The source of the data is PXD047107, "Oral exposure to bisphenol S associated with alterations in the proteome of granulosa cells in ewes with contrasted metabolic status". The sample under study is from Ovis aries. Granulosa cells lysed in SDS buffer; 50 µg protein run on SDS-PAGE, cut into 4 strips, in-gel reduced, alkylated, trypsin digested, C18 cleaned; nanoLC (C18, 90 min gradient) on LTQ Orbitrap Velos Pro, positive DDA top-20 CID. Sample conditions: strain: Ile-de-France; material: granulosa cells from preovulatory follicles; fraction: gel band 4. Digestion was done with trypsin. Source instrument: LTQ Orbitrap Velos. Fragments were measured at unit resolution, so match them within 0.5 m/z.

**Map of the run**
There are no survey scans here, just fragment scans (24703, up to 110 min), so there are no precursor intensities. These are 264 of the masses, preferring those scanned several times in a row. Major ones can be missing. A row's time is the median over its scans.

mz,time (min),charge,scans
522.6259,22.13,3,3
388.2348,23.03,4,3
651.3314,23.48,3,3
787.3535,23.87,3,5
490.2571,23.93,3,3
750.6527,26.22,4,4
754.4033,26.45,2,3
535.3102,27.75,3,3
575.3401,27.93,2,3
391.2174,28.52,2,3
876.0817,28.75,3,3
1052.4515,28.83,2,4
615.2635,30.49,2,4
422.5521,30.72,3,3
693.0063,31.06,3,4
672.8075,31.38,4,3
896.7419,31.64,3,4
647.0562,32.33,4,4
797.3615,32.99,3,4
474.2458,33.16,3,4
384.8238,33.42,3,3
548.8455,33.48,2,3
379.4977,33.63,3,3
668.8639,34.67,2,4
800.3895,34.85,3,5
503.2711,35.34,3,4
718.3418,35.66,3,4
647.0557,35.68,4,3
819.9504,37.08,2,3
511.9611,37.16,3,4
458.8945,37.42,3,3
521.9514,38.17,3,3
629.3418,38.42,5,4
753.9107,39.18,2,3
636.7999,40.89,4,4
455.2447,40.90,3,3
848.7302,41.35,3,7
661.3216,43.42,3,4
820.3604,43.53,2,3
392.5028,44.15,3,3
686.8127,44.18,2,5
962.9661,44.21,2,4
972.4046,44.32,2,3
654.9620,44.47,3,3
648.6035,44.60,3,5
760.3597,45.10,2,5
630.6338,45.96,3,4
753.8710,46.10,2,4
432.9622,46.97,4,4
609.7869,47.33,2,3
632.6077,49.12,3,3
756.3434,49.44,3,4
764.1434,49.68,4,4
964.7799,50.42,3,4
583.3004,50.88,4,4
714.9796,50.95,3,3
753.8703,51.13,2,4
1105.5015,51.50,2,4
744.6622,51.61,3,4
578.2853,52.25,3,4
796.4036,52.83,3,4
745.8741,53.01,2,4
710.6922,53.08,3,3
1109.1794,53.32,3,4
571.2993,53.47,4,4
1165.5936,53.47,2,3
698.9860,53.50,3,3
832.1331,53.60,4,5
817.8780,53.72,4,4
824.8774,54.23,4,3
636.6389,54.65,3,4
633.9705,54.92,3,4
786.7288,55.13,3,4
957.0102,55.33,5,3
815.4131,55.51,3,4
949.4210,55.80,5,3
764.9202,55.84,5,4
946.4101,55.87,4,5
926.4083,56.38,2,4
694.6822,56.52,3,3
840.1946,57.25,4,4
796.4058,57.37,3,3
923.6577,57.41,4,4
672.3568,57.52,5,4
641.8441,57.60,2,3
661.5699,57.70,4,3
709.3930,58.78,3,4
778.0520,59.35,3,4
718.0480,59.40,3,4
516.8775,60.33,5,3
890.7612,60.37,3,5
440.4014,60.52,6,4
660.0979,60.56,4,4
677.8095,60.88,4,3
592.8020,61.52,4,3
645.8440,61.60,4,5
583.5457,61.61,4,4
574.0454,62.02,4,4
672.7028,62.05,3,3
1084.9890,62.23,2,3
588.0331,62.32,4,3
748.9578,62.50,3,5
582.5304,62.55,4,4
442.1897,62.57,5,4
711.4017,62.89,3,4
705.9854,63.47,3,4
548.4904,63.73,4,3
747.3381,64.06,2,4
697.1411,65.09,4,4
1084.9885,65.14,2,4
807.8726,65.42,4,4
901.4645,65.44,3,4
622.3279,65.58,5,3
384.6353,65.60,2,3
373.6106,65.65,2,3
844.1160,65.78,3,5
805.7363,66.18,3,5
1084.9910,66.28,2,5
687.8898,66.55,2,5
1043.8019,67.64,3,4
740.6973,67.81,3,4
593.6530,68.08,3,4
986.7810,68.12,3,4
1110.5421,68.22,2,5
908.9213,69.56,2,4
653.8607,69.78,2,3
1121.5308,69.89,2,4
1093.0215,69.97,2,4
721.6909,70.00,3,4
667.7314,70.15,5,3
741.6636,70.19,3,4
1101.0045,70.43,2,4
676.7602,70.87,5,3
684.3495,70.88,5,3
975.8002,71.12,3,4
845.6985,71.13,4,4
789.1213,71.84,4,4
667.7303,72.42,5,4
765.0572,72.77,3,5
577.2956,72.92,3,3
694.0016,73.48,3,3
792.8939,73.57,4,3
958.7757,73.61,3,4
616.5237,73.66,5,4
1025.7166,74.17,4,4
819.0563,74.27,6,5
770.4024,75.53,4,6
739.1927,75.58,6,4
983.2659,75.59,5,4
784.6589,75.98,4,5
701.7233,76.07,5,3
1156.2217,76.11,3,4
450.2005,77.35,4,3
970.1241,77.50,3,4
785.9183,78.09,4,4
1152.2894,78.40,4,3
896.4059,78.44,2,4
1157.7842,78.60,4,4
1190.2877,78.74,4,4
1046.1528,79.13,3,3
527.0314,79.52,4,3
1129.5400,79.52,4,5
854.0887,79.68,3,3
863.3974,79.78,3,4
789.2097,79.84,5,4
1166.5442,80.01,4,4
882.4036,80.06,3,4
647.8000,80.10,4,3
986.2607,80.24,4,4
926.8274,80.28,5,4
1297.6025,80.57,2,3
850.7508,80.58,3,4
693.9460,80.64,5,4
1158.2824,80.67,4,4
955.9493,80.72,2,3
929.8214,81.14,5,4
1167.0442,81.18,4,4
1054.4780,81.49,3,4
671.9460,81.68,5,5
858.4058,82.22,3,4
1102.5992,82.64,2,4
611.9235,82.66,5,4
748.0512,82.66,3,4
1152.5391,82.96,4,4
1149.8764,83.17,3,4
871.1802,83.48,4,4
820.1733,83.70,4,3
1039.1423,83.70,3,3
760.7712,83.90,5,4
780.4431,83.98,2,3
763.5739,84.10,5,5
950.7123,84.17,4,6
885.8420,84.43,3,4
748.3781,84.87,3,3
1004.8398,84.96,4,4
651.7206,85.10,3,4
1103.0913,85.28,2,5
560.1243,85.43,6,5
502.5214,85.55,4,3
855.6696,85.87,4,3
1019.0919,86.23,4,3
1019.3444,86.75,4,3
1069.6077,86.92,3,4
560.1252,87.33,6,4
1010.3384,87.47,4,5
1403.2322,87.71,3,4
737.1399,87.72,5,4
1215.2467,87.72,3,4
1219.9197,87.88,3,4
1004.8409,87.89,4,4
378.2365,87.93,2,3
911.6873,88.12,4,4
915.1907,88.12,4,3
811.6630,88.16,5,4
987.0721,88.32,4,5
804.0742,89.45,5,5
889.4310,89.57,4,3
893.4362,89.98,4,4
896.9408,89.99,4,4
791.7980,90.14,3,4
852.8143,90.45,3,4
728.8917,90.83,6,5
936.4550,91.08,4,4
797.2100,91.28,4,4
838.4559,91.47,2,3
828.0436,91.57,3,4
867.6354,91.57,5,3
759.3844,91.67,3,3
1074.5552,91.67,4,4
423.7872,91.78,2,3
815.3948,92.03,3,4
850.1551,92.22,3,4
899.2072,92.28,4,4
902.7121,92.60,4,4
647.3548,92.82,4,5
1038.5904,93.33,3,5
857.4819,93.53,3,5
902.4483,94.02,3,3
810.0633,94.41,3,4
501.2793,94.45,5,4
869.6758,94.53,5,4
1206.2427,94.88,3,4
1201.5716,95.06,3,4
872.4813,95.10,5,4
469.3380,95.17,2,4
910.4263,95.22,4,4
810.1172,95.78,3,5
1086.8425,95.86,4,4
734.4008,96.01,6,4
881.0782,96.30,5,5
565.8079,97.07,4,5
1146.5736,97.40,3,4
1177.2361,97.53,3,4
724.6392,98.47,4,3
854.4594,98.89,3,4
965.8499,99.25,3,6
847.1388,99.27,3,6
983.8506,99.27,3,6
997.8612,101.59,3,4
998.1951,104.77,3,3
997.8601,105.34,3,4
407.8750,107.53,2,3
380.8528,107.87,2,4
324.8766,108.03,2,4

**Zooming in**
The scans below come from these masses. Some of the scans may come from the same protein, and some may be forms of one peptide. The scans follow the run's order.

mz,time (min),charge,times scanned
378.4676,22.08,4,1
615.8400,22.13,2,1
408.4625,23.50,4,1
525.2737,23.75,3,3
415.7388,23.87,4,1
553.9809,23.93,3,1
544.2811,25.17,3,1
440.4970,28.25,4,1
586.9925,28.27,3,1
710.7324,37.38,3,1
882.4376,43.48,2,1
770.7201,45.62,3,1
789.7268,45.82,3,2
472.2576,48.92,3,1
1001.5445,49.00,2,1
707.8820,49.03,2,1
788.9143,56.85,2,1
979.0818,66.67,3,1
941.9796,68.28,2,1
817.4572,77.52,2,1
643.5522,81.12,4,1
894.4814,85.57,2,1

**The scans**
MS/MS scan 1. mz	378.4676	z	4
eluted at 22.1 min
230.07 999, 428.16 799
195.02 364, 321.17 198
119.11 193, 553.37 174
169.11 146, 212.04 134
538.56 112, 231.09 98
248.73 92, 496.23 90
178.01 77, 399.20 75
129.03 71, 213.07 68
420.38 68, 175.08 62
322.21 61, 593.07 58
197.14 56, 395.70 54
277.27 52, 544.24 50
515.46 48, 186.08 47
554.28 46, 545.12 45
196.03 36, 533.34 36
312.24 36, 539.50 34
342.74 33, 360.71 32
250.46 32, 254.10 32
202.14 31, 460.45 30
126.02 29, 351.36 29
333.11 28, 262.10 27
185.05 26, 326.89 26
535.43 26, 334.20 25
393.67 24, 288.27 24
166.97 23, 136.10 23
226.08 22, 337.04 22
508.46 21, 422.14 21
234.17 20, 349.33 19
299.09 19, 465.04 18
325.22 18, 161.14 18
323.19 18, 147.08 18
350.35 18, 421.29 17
Peptide: TQPPPKLPVGPSHR 0.99
From: NADH dehydrogenase [ubiquinone] 1 alpha subcomplex subunit 7 (JEQ12_016390, A0A6P3E9B7)
Peak annotations:
  175.08 y1
  312.24 y2
  399.20 y3
  496.23 y4
  248.73 y4^2
  553.37 y5
  428.16 y12^3
  230.07 b2
  212.04 b2-H2O
  202.14 a2
  554.28 y5 isotope

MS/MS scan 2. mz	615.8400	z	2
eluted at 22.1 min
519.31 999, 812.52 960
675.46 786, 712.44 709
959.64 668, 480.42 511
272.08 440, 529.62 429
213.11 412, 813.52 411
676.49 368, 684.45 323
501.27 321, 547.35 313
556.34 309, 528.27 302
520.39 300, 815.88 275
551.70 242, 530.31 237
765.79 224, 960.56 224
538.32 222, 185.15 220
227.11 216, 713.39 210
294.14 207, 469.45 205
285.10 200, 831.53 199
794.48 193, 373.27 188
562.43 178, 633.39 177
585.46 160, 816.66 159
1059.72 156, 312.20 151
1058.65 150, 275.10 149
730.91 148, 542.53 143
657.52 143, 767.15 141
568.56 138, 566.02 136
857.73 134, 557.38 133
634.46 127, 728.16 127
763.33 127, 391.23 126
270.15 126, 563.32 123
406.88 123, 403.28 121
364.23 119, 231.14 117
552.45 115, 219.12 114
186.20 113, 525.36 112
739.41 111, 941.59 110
Peptide: TAVFHRPGAFK 0.99
From: Myeloid derived growth factor (MYDGF, A0AC11EV17)
Peak annotations:
  294.14 y2
  519.31 y5
  675.46 y6
  812.52 y7
  406.88 y7^2
  959.64 y8
  480.42 y8^2
  1058.65 y9
  272.08 b3
  556.34 b5
  712.44 b6
  538.32 b5-H2O
  391.23 a4
  520.39 y5 isotope
  557.38 b5 isotope
  676.49 y6 isotope
  713.39 b6 isotope
  813.52 y7 isotope
  960.56 y8 isotope

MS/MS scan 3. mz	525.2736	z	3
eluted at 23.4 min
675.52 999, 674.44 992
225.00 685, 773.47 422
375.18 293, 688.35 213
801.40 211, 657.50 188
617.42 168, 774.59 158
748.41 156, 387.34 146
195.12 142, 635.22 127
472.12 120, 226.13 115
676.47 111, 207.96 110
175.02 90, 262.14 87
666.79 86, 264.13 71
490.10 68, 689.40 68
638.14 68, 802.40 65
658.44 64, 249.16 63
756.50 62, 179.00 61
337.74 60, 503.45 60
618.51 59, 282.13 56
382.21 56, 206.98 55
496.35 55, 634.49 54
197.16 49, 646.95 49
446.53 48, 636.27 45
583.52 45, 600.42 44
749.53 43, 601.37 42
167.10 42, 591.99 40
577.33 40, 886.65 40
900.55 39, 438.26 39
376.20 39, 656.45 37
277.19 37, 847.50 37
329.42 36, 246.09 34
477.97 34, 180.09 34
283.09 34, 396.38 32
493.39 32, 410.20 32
Peptide: SHGQDYLVGNKLSR 0.99
From: Glutathione S-transferase (JEQ12_010444, A0A6P7D5Q5)
Peak annotations:
  175.02 y1
  262.14 y2
  375.18 y3
  503.45 y4
  617.42 y5
  674.44 y6
  773.47 y7
  387.34 y7^2
  886.65 y8
  646.95 y11^2
  675.52 y12^2
  225.00 b2
  282.13 b3
  410.20 b4
  688.35 b6
  801.40 b7
  900.55 b8
  264.13 b3-H2O
  376.20 y3 isotope
  618.51 y5 isotope
  689.40 b6 isotope
  774.59 y7 isotope
  802.40 b7 isotope

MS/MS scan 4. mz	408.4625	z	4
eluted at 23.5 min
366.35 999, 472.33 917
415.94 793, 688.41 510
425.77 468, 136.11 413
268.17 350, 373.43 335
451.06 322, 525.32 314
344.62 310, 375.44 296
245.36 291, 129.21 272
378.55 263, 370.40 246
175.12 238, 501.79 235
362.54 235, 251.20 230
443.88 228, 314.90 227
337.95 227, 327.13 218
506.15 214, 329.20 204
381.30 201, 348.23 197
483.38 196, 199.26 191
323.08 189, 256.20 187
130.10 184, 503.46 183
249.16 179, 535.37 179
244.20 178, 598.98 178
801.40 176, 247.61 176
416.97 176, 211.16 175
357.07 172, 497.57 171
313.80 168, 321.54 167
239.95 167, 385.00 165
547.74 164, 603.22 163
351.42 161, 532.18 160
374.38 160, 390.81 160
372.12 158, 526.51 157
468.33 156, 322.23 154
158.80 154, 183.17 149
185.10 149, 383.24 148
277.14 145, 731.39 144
Against scan 3, the neutral mass is about 57.02 Da heavier. The peaks in common include that scan's b6, b7, y1 and y3. Moved by the same mass, divided by the ion's charge: scan 3's y6 to 731.39, y7^2 to 415.94.
Peptide: SHGQDYLVGNK[+57.0215]LSR 0.65
From: Glutathione S-transferase (JEQ12_010444, A0A6P7D5Q5), if the peptide is right
Peak annotations:
  175.12 y1
  375.44 y3
  731.39 y6
  366.35 y6^2
  415.94 y7^2
  472.33 y8^2
  525.32 b5
  688.41 b6
  344.62 b6^2
  801.40 b7
  451.06 b8^2
  244.20 y2-H2O
  136.11 imm(Y)

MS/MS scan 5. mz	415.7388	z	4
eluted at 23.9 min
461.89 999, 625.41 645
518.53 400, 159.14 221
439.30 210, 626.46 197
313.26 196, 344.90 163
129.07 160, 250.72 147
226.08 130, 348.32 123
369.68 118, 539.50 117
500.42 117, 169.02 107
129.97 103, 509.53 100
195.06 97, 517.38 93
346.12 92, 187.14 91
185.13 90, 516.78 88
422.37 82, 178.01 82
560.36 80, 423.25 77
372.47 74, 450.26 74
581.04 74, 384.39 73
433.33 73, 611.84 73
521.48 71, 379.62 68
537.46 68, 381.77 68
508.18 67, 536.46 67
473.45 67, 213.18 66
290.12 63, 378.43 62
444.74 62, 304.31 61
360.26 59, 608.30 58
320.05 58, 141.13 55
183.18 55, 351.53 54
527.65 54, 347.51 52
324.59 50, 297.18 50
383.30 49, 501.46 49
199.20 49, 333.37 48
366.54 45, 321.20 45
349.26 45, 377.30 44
Peptide: NKPVWIGLHDPQKK 0.99
From: Hydroxymethylglutaryl-CoA synthase (JEQ12_000733, A0A836AP37)
Peak annotations:
  500.42 y4
  250.72 y4^2
  461.89 y8^2
  518.53 y9^2
  439.30 b4
  625.41 b5
  313.26 b5^2
  369.68 b6^2
  226.08 b2-NH3
  422.37 b4-NH3
  159.14 imm(W)
  501.46 y4 isotope
  626.46 b5 isotope

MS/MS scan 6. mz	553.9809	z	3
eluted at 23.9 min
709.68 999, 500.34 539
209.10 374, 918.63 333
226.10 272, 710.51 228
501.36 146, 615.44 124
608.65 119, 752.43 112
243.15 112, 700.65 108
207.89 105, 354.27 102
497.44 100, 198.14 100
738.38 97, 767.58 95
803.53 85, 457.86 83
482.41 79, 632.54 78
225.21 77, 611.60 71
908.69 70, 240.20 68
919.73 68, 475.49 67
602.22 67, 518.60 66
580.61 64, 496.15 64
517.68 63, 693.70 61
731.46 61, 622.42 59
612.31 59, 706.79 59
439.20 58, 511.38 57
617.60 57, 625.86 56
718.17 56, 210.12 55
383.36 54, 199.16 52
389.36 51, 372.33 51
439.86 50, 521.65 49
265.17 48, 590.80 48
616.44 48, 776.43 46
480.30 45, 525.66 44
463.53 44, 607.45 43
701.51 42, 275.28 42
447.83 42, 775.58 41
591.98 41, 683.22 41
Peptide: NKPVWIGLHDPQKK 0.99
From: Hydroxymethylglutaryl-CoA synthase (JEQ12_000733, A0A836AP37)
Peak annotations:
  275.28 y2
  500.34 y4
  615.44 y5
  752.43 y6
  709.68 y12^2
  243.15 b2
  439.20 b4
  738.38 b6
  908.69 b8
  700.65 y12-H2O^2
  226.10 b2-NH3
  501.36 y4 isotope
  616.44 y5 isotope

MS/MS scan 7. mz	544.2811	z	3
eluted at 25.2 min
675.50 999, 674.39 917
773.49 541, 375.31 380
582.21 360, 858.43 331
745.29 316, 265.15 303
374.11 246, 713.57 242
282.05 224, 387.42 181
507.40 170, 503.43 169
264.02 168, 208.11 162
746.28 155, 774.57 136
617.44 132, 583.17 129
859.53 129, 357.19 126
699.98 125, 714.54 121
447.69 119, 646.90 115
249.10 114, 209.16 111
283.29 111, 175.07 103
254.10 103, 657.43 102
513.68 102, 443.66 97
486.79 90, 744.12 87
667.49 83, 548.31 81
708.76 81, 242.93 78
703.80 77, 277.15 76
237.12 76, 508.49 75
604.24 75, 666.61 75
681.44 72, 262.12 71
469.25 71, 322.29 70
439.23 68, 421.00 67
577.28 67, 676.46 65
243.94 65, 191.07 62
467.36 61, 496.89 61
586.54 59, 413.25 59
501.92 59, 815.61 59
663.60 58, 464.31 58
Peptide: [+57.0215]-SHGQDYLVGNKLSR 0.50; else SH[+57.0215]GQDYLVGNKLSR 0.35
Localization is not certain.
From: Glutathione S-transferase (JEQ12_010444, A0A6P7D5Q5)
Peak annotations, assuming the first:
  175.07 y1
  262.12 y2
  375.31 y3
  503.43 y4
  617.44 y5
  674.39 y6
  773.49 y7
  387.42 y7^2
  443.66 y8^2
  646.90 y11^2
  675.50 y12^2
  744.12 y13^2
  282.05 b2
  467.36 b4
  582.21 b5
  745.29 b6
  858.43 b7
  657.43 y6-NH3
  254.10 a2
  439.23 a4
  583.17 b5 isotope
  746.28 b6 isotope
  774.57 y7 isotope
  859.53 b7 isotope

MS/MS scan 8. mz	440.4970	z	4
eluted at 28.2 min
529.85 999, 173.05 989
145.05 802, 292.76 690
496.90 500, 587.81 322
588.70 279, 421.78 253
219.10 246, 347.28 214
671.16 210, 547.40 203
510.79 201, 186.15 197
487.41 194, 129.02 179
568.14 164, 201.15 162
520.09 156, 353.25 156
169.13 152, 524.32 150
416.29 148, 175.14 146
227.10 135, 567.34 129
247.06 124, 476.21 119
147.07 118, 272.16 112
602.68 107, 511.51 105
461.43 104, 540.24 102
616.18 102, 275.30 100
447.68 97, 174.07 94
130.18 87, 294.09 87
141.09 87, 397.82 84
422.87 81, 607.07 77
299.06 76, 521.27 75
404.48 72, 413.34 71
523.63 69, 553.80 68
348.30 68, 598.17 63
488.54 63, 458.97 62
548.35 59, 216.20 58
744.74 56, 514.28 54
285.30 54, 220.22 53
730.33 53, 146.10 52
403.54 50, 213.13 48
Against scan 2, the neutral mass is about 528.29 Da heavier. Recurring here: scan 2's b3. Shifted by that mass, divided by the ion's charge: scan 2's y7^2 to 671.16 (y12^2 here), y8^2 to 744.74 (y13^2 here).
Peptide: TAVFHRPGAFKAELSK 0.99
From: Myeloid derived growth factor (MYDGF, A0AC11EV17)
Peak annotations:
  147.07 y1
  347.28 y3
  476.21 y4
  547.40 y5
  524.32 y10^2
  602.68 y11^2
  671.16 y12^2
  744.74 y13^2
  496.90 y13^3
  529.85 y14^3
  173.05 b2
  272.16 b3
  607.07 b11^2
  216.20 y2-H2O
  145.05 a2
  447.68 y8^2 or y12^3
  548.35 y5 isotope

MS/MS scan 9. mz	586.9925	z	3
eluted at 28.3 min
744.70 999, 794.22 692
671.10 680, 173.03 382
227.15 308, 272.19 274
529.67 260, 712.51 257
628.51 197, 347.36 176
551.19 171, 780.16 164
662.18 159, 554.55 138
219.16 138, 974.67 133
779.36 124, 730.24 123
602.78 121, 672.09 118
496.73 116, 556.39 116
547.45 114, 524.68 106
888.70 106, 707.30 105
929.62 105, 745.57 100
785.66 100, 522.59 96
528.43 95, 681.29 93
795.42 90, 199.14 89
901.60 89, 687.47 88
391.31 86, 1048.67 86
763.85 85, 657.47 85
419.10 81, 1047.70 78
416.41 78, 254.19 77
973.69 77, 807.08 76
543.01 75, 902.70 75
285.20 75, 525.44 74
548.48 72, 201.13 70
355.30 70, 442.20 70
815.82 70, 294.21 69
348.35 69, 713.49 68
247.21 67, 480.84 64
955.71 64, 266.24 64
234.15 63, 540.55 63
The same neutral mass as scan 8, at another charge and at about the same time. Shared peaks include that scan's b3, y3, y5, y10^2, y11^2, y12^2, y13^2 and y13^3.
Peptide: TAVFHRPGAFKAELSK 0.99
From: Myeloid derived growth factor (MYDGF, A0AC11EV17)
Peak annotations:
  234.15 y2
  347.36 y3
  547.45 y5
  1047.70 y10
  524.68 y10^2
  602.78 y11^2
  671.10 y12^2
  744.70 y13^2
  496.73 y13^3
  794.22 y14^2
  173.03 b2
  272.19 b3
  556.39 b5
  712.51 b6
  543.01 b10^2
  707.30 b13^2
  763.85 b14^2
  807.08 b15^2
  657.47 y6-H2O
  254.19 b3-H2O
  391.31 a4
  528.43 a5
  713.49 b6 isotope

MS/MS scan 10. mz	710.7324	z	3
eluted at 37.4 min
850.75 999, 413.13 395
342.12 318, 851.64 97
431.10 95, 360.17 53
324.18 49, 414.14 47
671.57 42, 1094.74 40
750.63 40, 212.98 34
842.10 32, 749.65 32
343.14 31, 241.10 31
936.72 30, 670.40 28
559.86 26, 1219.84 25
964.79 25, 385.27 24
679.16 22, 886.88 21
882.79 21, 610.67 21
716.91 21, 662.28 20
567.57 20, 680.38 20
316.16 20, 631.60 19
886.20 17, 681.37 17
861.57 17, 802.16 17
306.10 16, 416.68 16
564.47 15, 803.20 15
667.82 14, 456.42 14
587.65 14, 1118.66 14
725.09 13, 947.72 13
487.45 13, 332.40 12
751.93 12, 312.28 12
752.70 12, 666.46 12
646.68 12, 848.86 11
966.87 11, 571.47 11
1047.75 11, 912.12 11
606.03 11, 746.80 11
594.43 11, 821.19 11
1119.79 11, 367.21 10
Peptide: [+42.0106]-SETAPVAPAVAPPAEKTPVKK 0.90
From: H1.2 linker histone, cluster member (H1-2, A0AC11B3Q2)
Peak annotations:
  1094.74 y10
  716.91 y14^2
  850.75 y17^2
  936.72 y19^2
  360.17 b3
  431.10 b4
  241.10 b2-H2O
  342.12 b3-H2O
  413.13 b4-H2O
  670.40 a7
  414.14 b4-H2O isotope

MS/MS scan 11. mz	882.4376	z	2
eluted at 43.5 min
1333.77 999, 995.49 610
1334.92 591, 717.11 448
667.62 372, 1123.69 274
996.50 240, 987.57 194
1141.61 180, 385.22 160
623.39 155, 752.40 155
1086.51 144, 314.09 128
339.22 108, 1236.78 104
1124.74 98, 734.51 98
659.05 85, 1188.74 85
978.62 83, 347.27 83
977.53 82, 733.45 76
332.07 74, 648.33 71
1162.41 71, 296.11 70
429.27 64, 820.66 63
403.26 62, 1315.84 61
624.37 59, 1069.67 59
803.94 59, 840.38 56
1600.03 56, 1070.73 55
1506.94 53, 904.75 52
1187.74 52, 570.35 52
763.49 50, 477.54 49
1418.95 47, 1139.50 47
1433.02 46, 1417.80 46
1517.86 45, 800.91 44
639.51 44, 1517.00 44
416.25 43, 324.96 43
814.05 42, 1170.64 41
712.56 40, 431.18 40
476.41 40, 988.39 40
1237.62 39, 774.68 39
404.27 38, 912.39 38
Peptide: ESDVPLKNEEFEVTK 0.99
From: Myeloid derived growth factor (MYDGF, A0AC11EV17)
Peak annotations:
  347.27 y3
  476.41 y4
  752.40 y6
  995.49 y8
  1123.69 y9
  1236.78 y10
  1333.77 y11
  667.62 y11^2
  717.11 y12^2
  774.68 y13^2
  332.07 b3
  431.18 b4
  385.22 b7^2
  1141.61 b10
  1417.80 b12
  734.51 y6-H2O
  977.53 y8-H2O
  1315.84 y11-H2O
  314.09 b3-H2O
  403.26 a4
  623.39 y5 or b6-H2O
  996.50 y8 isotope
  1124.74 y9 isotope
  1237.62 y10 isotope
  1334.92 y11 isotope
  1418.95 b12 isotope

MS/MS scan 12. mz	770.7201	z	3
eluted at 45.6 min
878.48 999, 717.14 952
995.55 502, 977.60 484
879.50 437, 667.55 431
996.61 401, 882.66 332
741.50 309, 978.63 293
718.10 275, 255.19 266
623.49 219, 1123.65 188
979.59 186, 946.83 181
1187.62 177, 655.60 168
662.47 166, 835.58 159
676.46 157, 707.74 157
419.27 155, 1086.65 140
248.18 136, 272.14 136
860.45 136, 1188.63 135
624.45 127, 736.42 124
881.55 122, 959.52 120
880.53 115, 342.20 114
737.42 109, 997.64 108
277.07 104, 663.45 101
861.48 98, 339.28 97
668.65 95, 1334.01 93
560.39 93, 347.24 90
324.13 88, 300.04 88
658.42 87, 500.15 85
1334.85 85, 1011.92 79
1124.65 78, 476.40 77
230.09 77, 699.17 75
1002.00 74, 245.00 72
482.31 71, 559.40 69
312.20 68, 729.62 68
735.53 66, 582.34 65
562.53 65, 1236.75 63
Relative to scan 11, the neutral mass is about 546.28 Da heavier. Shared peaks include that scan's y3, y4, y8, y9, y10, y11^2 and y12^2. Moved by the same mass: scan 11's b3 to 878.48 (b8 here), b4 to 977.60 (b9 here).
Peptide: AAFEKESDVPLKNEEFEVTK 0.99
From: Myeloid derived growth factor (MYDGF, A0AC11EV17)
Peak annotations:
  248.18 y2
  347.24 y3
  476.40 y4
  623.49 y5
  312.20 y5^2
  881.55 y7
  995.55 y8
  1123.65 y9
  562.53 y9^2
  1236.75 y10
  667.55 y11^2
  717.14 y12^2
  882.66 y15^2
  946.83 y16^2
  419.27 b4
  676.46 b6
  878.48 b8
  977.60 b9
  1187.62 b11
  655.60 b17^3
  1002.00 y17-H2O^2
  272.14 b3-H2O
  860.45 b8-H2O
  959.52 b9-H2O
  835.58 b15-H2O^2
  658.42 b6-H2O or b12^2
  879.50 b8 isotope
  978.63 b9 isotope
  996.61 y8 isotope
  1124.65 y9 isotope
  1188.63 b11 isotope

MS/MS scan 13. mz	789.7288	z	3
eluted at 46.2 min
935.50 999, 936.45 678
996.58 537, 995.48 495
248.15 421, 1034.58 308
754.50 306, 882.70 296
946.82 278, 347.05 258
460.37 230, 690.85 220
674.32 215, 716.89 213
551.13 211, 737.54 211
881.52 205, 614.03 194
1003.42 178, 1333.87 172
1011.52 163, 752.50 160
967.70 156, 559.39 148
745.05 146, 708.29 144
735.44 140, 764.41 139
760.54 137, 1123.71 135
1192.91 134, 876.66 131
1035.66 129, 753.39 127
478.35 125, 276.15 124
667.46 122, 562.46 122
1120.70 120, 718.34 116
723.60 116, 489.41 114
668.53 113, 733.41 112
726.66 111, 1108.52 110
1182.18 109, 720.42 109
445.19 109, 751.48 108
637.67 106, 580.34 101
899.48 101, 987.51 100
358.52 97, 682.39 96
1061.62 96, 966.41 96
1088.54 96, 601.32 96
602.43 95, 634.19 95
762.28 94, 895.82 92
Peptide: [+57.0215]-AAFEKESDVPLKNEEFEVTK 0.35; else AAFEK[+57.0215]ESDVPLKNEEFEVTK 0.20; else AAFE[+57.0215]KESDVPLKNEEFEVTK 0.10
Localization is not certain.
From: Myeloid derived growth factor (MYDGF, A0AC11EV17), if the peptide is right
Peak annotations, assuming the first:
  248.15 y2
  752.50 y6
  881.52 y7
  995.48 y8
  1123.71 y9
  562.46 y9^2
  1333.87 y11
  667.46 y11^2
  716.89 y12^2
  882.70 y15^2
  723.60 y18^3
  733.41 b6
  935.50 b8
  1034.58 b9
  614.03 b11-H2O^2
  946.82 y16^2 or b16^2
  936.45 b8 isotope
  1035.66 b9 isotope

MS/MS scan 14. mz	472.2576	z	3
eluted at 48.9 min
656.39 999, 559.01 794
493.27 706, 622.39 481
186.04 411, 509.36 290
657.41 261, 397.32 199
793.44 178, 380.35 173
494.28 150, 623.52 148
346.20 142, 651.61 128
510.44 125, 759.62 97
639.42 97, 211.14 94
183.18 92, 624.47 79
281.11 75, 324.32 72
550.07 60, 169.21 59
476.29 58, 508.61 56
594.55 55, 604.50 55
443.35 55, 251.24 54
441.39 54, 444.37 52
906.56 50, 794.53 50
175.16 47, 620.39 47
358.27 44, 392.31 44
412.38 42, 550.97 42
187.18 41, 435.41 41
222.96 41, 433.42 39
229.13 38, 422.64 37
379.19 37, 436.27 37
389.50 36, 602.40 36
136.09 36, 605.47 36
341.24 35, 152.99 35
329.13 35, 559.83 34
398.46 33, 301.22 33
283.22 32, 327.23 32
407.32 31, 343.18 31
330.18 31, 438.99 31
Peptide: [+42.0106]-AGKPILHYFNGR 0.99
From: Glutathione S-transferase (JEQ12_010444, A0A6P7D5Q5)
Peak annotations:
  175.16 y1
  346.20 y3
  493.27 y4
  656.39 y5
  793.44 y6
  397.32 y6^2
  906.56 y7
  559.01 y9^2
  651.61 y11^2
  509.36 b5
  622.39 b6
  759.62 b7
  380.35 b7^2
  476.29 y4-NH3
  639.42 y5-NH3
  136.09 imm(Y)
  494.28 y4 isotope
  623.52 b6 isotope
  657.41 y5 isotope
  794.53 y6 isotope

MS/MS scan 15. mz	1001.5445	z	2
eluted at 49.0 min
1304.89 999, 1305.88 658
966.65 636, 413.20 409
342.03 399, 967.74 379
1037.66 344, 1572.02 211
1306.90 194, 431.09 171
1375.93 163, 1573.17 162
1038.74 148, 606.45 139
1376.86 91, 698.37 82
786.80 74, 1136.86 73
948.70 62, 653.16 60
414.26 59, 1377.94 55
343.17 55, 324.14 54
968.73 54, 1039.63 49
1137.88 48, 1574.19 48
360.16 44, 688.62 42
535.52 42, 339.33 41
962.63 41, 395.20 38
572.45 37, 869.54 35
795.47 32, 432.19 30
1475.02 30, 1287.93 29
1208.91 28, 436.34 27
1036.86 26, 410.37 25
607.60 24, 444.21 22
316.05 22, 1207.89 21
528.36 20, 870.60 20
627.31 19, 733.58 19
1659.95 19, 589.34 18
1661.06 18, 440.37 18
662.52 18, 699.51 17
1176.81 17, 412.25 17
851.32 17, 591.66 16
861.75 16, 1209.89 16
Against scan 10, the neutral mass is about 128.10 Da lighter. Shared peaks include scan 10's b3 and b4. Shifted by that mass, divided by the ion's charge: that scan's y10 to 966.65 (y9 here), y14^2 to 653.16 (y13^2 here), y17^2 to 786.80 (y16^2 here).
Peptide: [+42.0106]-SETAPVAPAVAPPAEKTPVK 0.99
From: H1.2 linker histone, cluster member (H1-2, A0AC11B3Q2)
Peak annotations:
  444.21 y4
  572.45 y5
  869.54 y8
  966.65 y9
  1037.66 y10
  1136.86 y11
  1207.89 y12
  1304.89 y13
  653.16 y13^2
  1375.93 y14
  688.62 y14^2
  1475.02 y15
  1572.02 y16
  786.80 y16^2
  360.16 b3
  431.09 b4
  698.37 b7
  795.47 b8
  1036.86 b11
  1659.95 b17
  948.70 y9-H2O
  1287.93 y13-NH3
  342.03 b3-H2O
  413.20 b4-H2O
  414.26 b4-H2O isotope
  432.19 b4 isotope
  699.51 b7 isotope
  870.60 y8 isotope
  967.74 y9 isotope
  1038.74 y10 isotope
  1137.88 y11 isotope
  1305.88 y13 isotope
  1376.86 y14 isotope
  1573.17 y16 isotope
  1661.06 b17 isotope

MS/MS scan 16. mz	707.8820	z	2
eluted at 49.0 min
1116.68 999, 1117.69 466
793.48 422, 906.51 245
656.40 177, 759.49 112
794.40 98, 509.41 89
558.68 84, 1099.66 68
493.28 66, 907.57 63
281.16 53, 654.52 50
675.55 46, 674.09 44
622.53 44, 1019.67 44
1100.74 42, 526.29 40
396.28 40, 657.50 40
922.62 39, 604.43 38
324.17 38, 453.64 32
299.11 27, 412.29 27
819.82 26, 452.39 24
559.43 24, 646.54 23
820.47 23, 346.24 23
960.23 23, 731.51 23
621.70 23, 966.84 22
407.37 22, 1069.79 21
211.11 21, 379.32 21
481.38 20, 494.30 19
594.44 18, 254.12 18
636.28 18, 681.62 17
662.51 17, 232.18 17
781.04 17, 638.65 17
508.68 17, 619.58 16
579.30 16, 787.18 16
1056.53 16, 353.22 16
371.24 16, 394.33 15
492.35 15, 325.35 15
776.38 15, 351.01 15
The same neutral mass as scan 14, in a different charge state and at about the same time. Shared peaks include that scan's b6, b7, y3, y4, y5, y6, y7 and y9^2.
Peptide: [+42.0106]-AGKPILHYFNGR 0.98
From: Glutathione S-transferase (JEQ12_010444, A0A6P7D5Q5)
Peak annotations:
  232.18 y2
  346.24 y3
  493.28 y4
  656.40 y5
  793.48 y6
  906.51 y7
  1019.67 y8
  1116.68 y9
  558.68 y9^2
  299.11 b3
  396.28 b4
  509.41 b5
  622.53 b6
  759.49 b7
  922.62 b8
  1069.79 b9
  1099.66 y9-NH3
  281.16 b3-H2O
  379.32 b4-NH3
  604.43 b6-H2O
  731.51 a7
  494.30 y4 isotope
  657.50 y5 isotope
  794.40 y6 isotope
  907.57 y7 isotope
  1100.74 y9-NH3 isotope
  1117.69 y9 isotope

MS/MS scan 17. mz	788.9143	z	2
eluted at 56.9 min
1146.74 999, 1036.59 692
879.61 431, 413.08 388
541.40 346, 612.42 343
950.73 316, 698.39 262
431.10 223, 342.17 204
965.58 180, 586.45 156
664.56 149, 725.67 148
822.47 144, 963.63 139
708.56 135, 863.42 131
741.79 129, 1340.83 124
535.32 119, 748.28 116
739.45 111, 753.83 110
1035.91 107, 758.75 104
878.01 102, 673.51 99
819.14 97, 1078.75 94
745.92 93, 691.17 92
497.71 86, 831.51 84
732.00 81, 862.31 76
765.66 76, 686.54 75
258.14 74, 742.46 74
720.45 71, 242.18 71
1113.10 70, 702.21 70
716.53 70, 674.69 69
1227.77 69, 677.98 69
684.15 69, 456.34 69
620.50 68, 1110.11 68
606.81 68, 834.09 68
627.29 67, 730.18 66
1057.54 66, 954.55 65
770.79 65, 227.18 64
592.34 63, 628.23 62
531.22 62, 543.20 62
Compared with scan 15, this peptide measures about 425.26 Da lighter. The peaks in common include scan 15's b7 and b11. Moved by the same mass: scan 15's y9 to 541.40 (y5 here), y10 to 612.42 (y6 here), y13 to 879.61 (y9 here), y14 to 950.73 (y10 here), y16 to 1146.74 (y12 here).
Peptide: [+42.0106]-SETAPVAPAVAPPAEK 0.90
From: H1.2 linker histone, cluster member (H1-2, A0AC11B3Q2)
Peak annotations:
  541.40 y5
  612.42 y6
  879.61 y9
  950.73 y10
  1146.74 y12
  627.29 b6
  698.39 b7
  965.58 b10
  1036.59 b11
  258.14 y2-H2O
  242.18 b2-NH3
  342.17 b3-H2O

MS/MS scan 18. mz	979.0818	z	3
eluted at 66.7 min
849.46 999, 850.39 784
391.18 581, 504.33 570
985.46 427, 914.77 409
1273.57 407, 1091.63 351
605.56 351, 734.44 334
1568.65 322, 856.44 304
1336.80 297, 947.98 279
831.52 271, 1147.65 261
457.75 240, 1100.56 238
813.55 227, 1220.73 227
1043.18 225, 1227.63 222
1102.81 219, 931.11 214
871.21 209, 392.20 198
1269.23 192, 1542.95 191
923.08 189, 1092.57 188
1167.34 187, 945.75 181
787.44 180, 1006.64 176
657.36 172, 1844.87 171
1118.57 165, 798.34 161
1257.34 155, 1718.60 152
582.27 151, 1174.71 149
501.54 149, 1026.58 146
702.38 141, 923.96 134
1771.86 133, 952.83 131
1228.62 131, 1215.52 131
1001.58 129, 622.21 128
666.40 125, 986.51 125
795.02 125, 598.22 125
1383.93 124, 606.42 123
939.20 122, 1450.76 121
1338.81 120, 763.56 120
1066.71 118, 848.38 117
Peptide: GDAEKPEEELEEEDDEELDETLSER 0.99
From: Mitochondrial import receptor subunit TOM22 homolog (JEQ12_015139, A0A836ABS8)
Peak annotations:
  391.18 y3
  504.33 y4
  605.56 y5
  734.44 y6
  849.46 y7
  1091.63 y9
  1220.73 y10
  1450.76 y12
  598.22 b6
  856.44 b8
  985.46 b9
  1227.63 b11
  1844.87 b16
  923.08 b16^2
  831.52 y7-H2O
  392.20 y3 isotope
  606.42 y5 isotope
  986.51 b9 isotope
  1092.57 y9 isotope
  1228.62 b11 isotope

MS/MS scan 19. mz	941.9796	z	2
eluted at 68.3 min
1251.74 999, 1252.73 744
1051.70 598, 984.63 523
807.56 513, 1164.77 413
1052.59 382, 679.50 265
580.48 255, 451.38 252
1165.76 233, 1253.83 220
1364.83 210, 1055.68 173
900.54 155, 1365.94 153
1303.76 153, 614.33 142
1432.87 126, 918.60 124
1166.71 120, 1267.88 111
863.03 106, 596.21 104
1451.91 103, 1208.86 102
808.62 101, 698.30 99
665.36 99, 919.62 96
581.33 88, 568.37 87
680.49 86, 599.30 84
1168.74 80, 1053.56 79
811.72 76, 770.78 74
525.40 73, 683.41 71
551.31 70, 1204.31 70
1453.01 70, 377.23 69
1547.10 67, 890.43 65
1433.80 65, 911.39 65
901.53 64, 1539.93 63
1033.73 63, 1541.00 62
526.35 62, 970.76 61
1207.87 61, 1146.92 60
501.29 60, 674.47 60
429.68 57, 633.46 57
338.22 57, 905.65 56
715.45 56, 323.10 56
Peptide: ASWSSLSIDEKVELYR 0.99
From: Cytochrome c oxidase subunit 4 (JEQ12_004869, A0A6P7EQR6)
Peak annotations:
  338.22 y2
  451.38 y3
  580.48 y4
  679.50 y5
  807.56 y6
  1051.70 y8
  1164.77 y9
  1251.74 y10
  1364.83 y11
  1451.91 y12
  863.03 y14^2
  1303.76 b12
  1432.87 b13
  918.60 y7-H2O
  1033.73 y8-H2O
  501.29 b5-H2O
  614.33 b6-H2O
  581.33 y4 isotope
  680.49 y5 isotope
  808.62 y6 isotope
  1052.59 y8 isotope
  1165.76 y9 isotope
  1252.73 y10 isotope
  1365.94 y11 isotope
  1453.01 y12 isotope

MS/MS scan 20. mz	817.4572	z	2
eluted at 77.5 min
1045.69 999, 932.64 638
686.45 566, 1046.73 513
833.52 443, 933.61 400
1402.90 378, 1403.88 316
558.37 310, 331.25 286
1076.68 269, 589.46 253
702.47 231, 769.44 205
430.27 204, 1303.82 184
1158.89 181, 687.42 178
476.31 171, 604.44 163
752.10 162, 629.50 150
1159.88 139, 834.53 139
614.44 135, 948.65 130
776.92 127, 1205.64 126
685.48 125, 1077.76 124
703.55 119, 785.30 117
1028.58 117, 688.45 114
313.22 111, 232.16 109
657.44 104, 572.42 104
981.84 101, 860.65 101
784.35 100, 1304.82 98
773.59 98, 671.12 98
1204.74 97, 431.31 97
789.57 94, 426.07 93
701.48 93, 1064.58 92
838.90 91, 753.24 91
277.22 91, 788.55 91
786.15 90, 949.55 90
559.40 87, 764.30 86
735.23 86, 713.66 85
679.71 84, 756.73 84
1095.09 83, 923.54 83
Peptide: YLAQIIVM[+15.9949]GAQVVGR 0.99
From: Presequence translocase associated motor 16 (PAM16, A0AC11CTY8)
Peak annotations:
  232.16 y2
  331.25 y3
  430.27 y4
  558.37 y5
  629.50 y6
  686.45 y7
  833.52 y8
  932.64 y9
  1045.69 y10
  1158.89 y11
  679.71 y13^2
  277.22 b2
  476.31 b4
  589.46 b5
  702.47 b6
  948.65 b8
  1076.68 b10
  1204.74 b11
  1303.82 b12
  1402.90 b13
  313.22 y3-H2O
  572.42 b5-NH3
  685.48 b6-NH3
  773.59 a7
  559.40 y5 isotope
  687.42 y7 isotope
  703.55 b6 isotope
  834.53 y8 isotope
  933.61 y9 isotope
  949.55 b8 isotope
  1046.73 y10 isotope
  1077.76 b10 isotope
  1159.88 y11 isotope
  1304.82 b12 isotope
  1403.88 b13 isotope

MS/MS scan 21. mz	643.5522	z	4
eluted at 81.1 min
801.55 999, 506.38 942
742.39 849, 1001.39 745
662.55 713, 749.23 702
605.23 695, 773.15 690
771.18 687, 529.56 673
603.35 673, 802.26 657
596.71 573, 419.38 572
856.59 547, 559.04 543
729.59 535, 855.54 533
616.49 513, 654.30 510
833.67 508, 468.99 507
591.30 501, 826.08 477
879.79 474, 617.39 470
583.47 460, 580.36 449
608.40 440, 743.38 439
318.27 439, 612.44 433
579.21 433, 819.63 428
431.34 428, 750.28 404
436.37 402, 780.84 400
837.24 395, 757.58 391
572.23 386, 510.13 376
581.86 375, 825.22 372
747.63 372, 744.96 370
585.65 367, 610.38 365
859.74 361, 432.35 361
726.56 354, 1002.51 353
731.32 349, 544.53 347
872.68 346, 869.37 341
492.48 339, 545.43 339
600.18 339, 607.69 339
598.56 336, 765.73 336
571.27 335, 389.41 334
Peptide: no confident match

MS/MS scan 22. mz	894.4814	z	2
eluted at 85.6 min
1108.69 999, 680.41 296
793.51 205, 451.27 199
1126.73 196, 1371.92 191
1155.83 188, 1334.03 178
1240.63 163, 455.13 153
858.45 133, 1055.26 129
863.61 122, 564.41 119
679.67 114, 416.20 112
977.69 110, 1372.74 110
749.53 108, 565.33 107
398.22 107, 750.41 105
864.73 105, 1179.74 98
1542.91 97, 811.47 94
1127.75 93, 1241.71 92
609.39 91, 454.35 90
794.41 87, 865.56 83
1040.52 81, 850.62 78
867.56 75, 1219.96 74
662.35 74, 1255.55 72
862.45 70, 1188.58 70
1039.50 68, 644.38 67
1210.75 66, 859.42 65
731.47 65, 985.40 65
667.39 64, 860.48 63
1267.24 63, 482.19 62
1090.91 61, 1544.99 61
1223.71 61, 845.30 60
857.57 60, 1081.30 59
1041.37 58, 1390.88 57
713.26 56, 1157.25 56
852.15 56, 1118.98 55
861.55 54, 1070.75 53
Peptide: [+42.0106]-AAAAAGPGAPLSPDELLPK 0.90
From: Mitochondrial import receptor subunit TOM22 homolog (JEQ12_015139, A0A836ABS8)
Peak annotations:
  811.47 y7
  1108.69 y10
  1179.74 y11
  667.39 y13^2
  1390.88 y14
  731.47 y15^2
  398.22 b5
  609.39 b8
  680.41 b9
  977.69 b12
  1544.99 b17
  662.35 b9-H2O
  862.45 a11
  793.51 y7-H2O or y17-H2O^2

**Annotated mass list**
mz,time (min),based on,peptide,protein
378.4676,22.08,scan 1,TQPPPKLPVGPSHR,NADH dehydrogenase [ubiquinone] 1 alpha subcomplex subunit 7 (A0A6P3E9B7)
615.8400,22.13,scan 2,TAVFHRPGAFK,MYDGF
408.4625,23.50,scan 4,SHGQDYLVGNK[+57.0215]LSR (uncertain),"Glutathione S-transferase (A0A6P7D5Q5), if the peptide is right"
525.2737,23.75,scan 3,SHGQDYLVGNKLSR,Glutathione S-transferase (A0A6P7D5Q5)
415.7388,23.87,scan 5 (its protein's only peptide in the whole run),NKPVWIGLHDPQKK,Hydroxymethylglutaryl-CoA synthase (A0A836AP37) (rests on one peptide)
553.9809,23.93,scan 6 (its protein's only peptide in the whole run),NKPVWIGLHDPQKK,Hydroxymethylglutaryl-CoA synthase (A0A836AP37) (rests on one peptide)
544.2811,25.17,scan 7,[+57.0215]-SHGQDYLVGNKLSR (site uncertain),Glutathione S-transferase (A0A6P7D5Q5)
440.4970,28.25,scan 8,TAVFHRPGAFKAELSK,MYDGF
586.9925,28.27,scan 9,TAVFHRPGAFKAELSK,MYDGF
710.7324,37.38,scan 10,[+42.0106]-SETAPVAPAVAPPAEKTPVKK,H1-2
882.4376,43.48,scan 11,ESDVPLKNEEFEVTK,MYDGF
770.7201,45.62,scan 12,AAFEKESDVPLKNEEFEVTK,MYDGF
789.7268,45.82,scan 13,[+57.0215]-AAFEKESDVPLKNEEFEVTK (only a guess),"MYDGF, if the peptide is right"
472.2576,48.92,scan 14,[+42.0106]-AGKPILHYFNGR,Glutathione S-transferase (A0A6P7D5Q5)
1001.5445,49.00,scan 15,[+42.0106]-SETAPVAPAVAPPAEKTPVK,H1-2
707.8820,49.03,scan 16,[+42.0106]-AGKPILHYFNGR,Glutathione S-transferase (A0A6P7D5Q5)
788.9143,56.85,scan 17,[+42.0106]-SETAPVAPAVAPPAEK,H1-2
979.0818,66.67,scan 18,GDAEKPEEELEEEDDEELDETLSER,Mitochondrial import receptor subunit TOM22 homolog (A0A836ABS8)
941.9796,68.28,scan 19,ASWSSLSIDEKVELYR,Cytochrome c oxidase subunit 4 (A0A6P7EQR6)
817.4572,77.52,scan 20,YLAQIIVM[+15.9949]GAQVVGR,PAM16
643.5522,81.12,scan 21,no label,-
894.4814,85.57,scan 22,[+42.0106]-AAAAAGPGAPLSPDELLPK,Mitochondrial import receptor subunit TOM22 homolog (A0A836ABS8)

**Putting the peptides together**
- Scans 2, 8, 9, 11 and 12: 4 peptides of Myeloid derived growth factor (MYDGF, A0AC11EV17). These scans cover residues 173-208 of its 220 residues. Scan 13 may belong here too.
- Scans 3, 7, 14 and 16: 2 peptides of Glutathione S-transferase (JEQ12_010444, A0A6P7D5Q5). These scans cover residues 2-13 and 142-155 of its 222 residues. Scan 4 may belong here too.
- Scans 10, 15 and 17: 3 peptides of H1.2 linker histone, cluster member (H1-2, A0AC11B3Q2). These scans cover residues 2-22 of its 229 residues.
- Scans 18 and 22: 2 peptides of Mitochondrial import receptor subunit TOM22 homolog (JEQ12_015139, A0A836ABS8). These scans cover residues 12-55 of its 150 residues.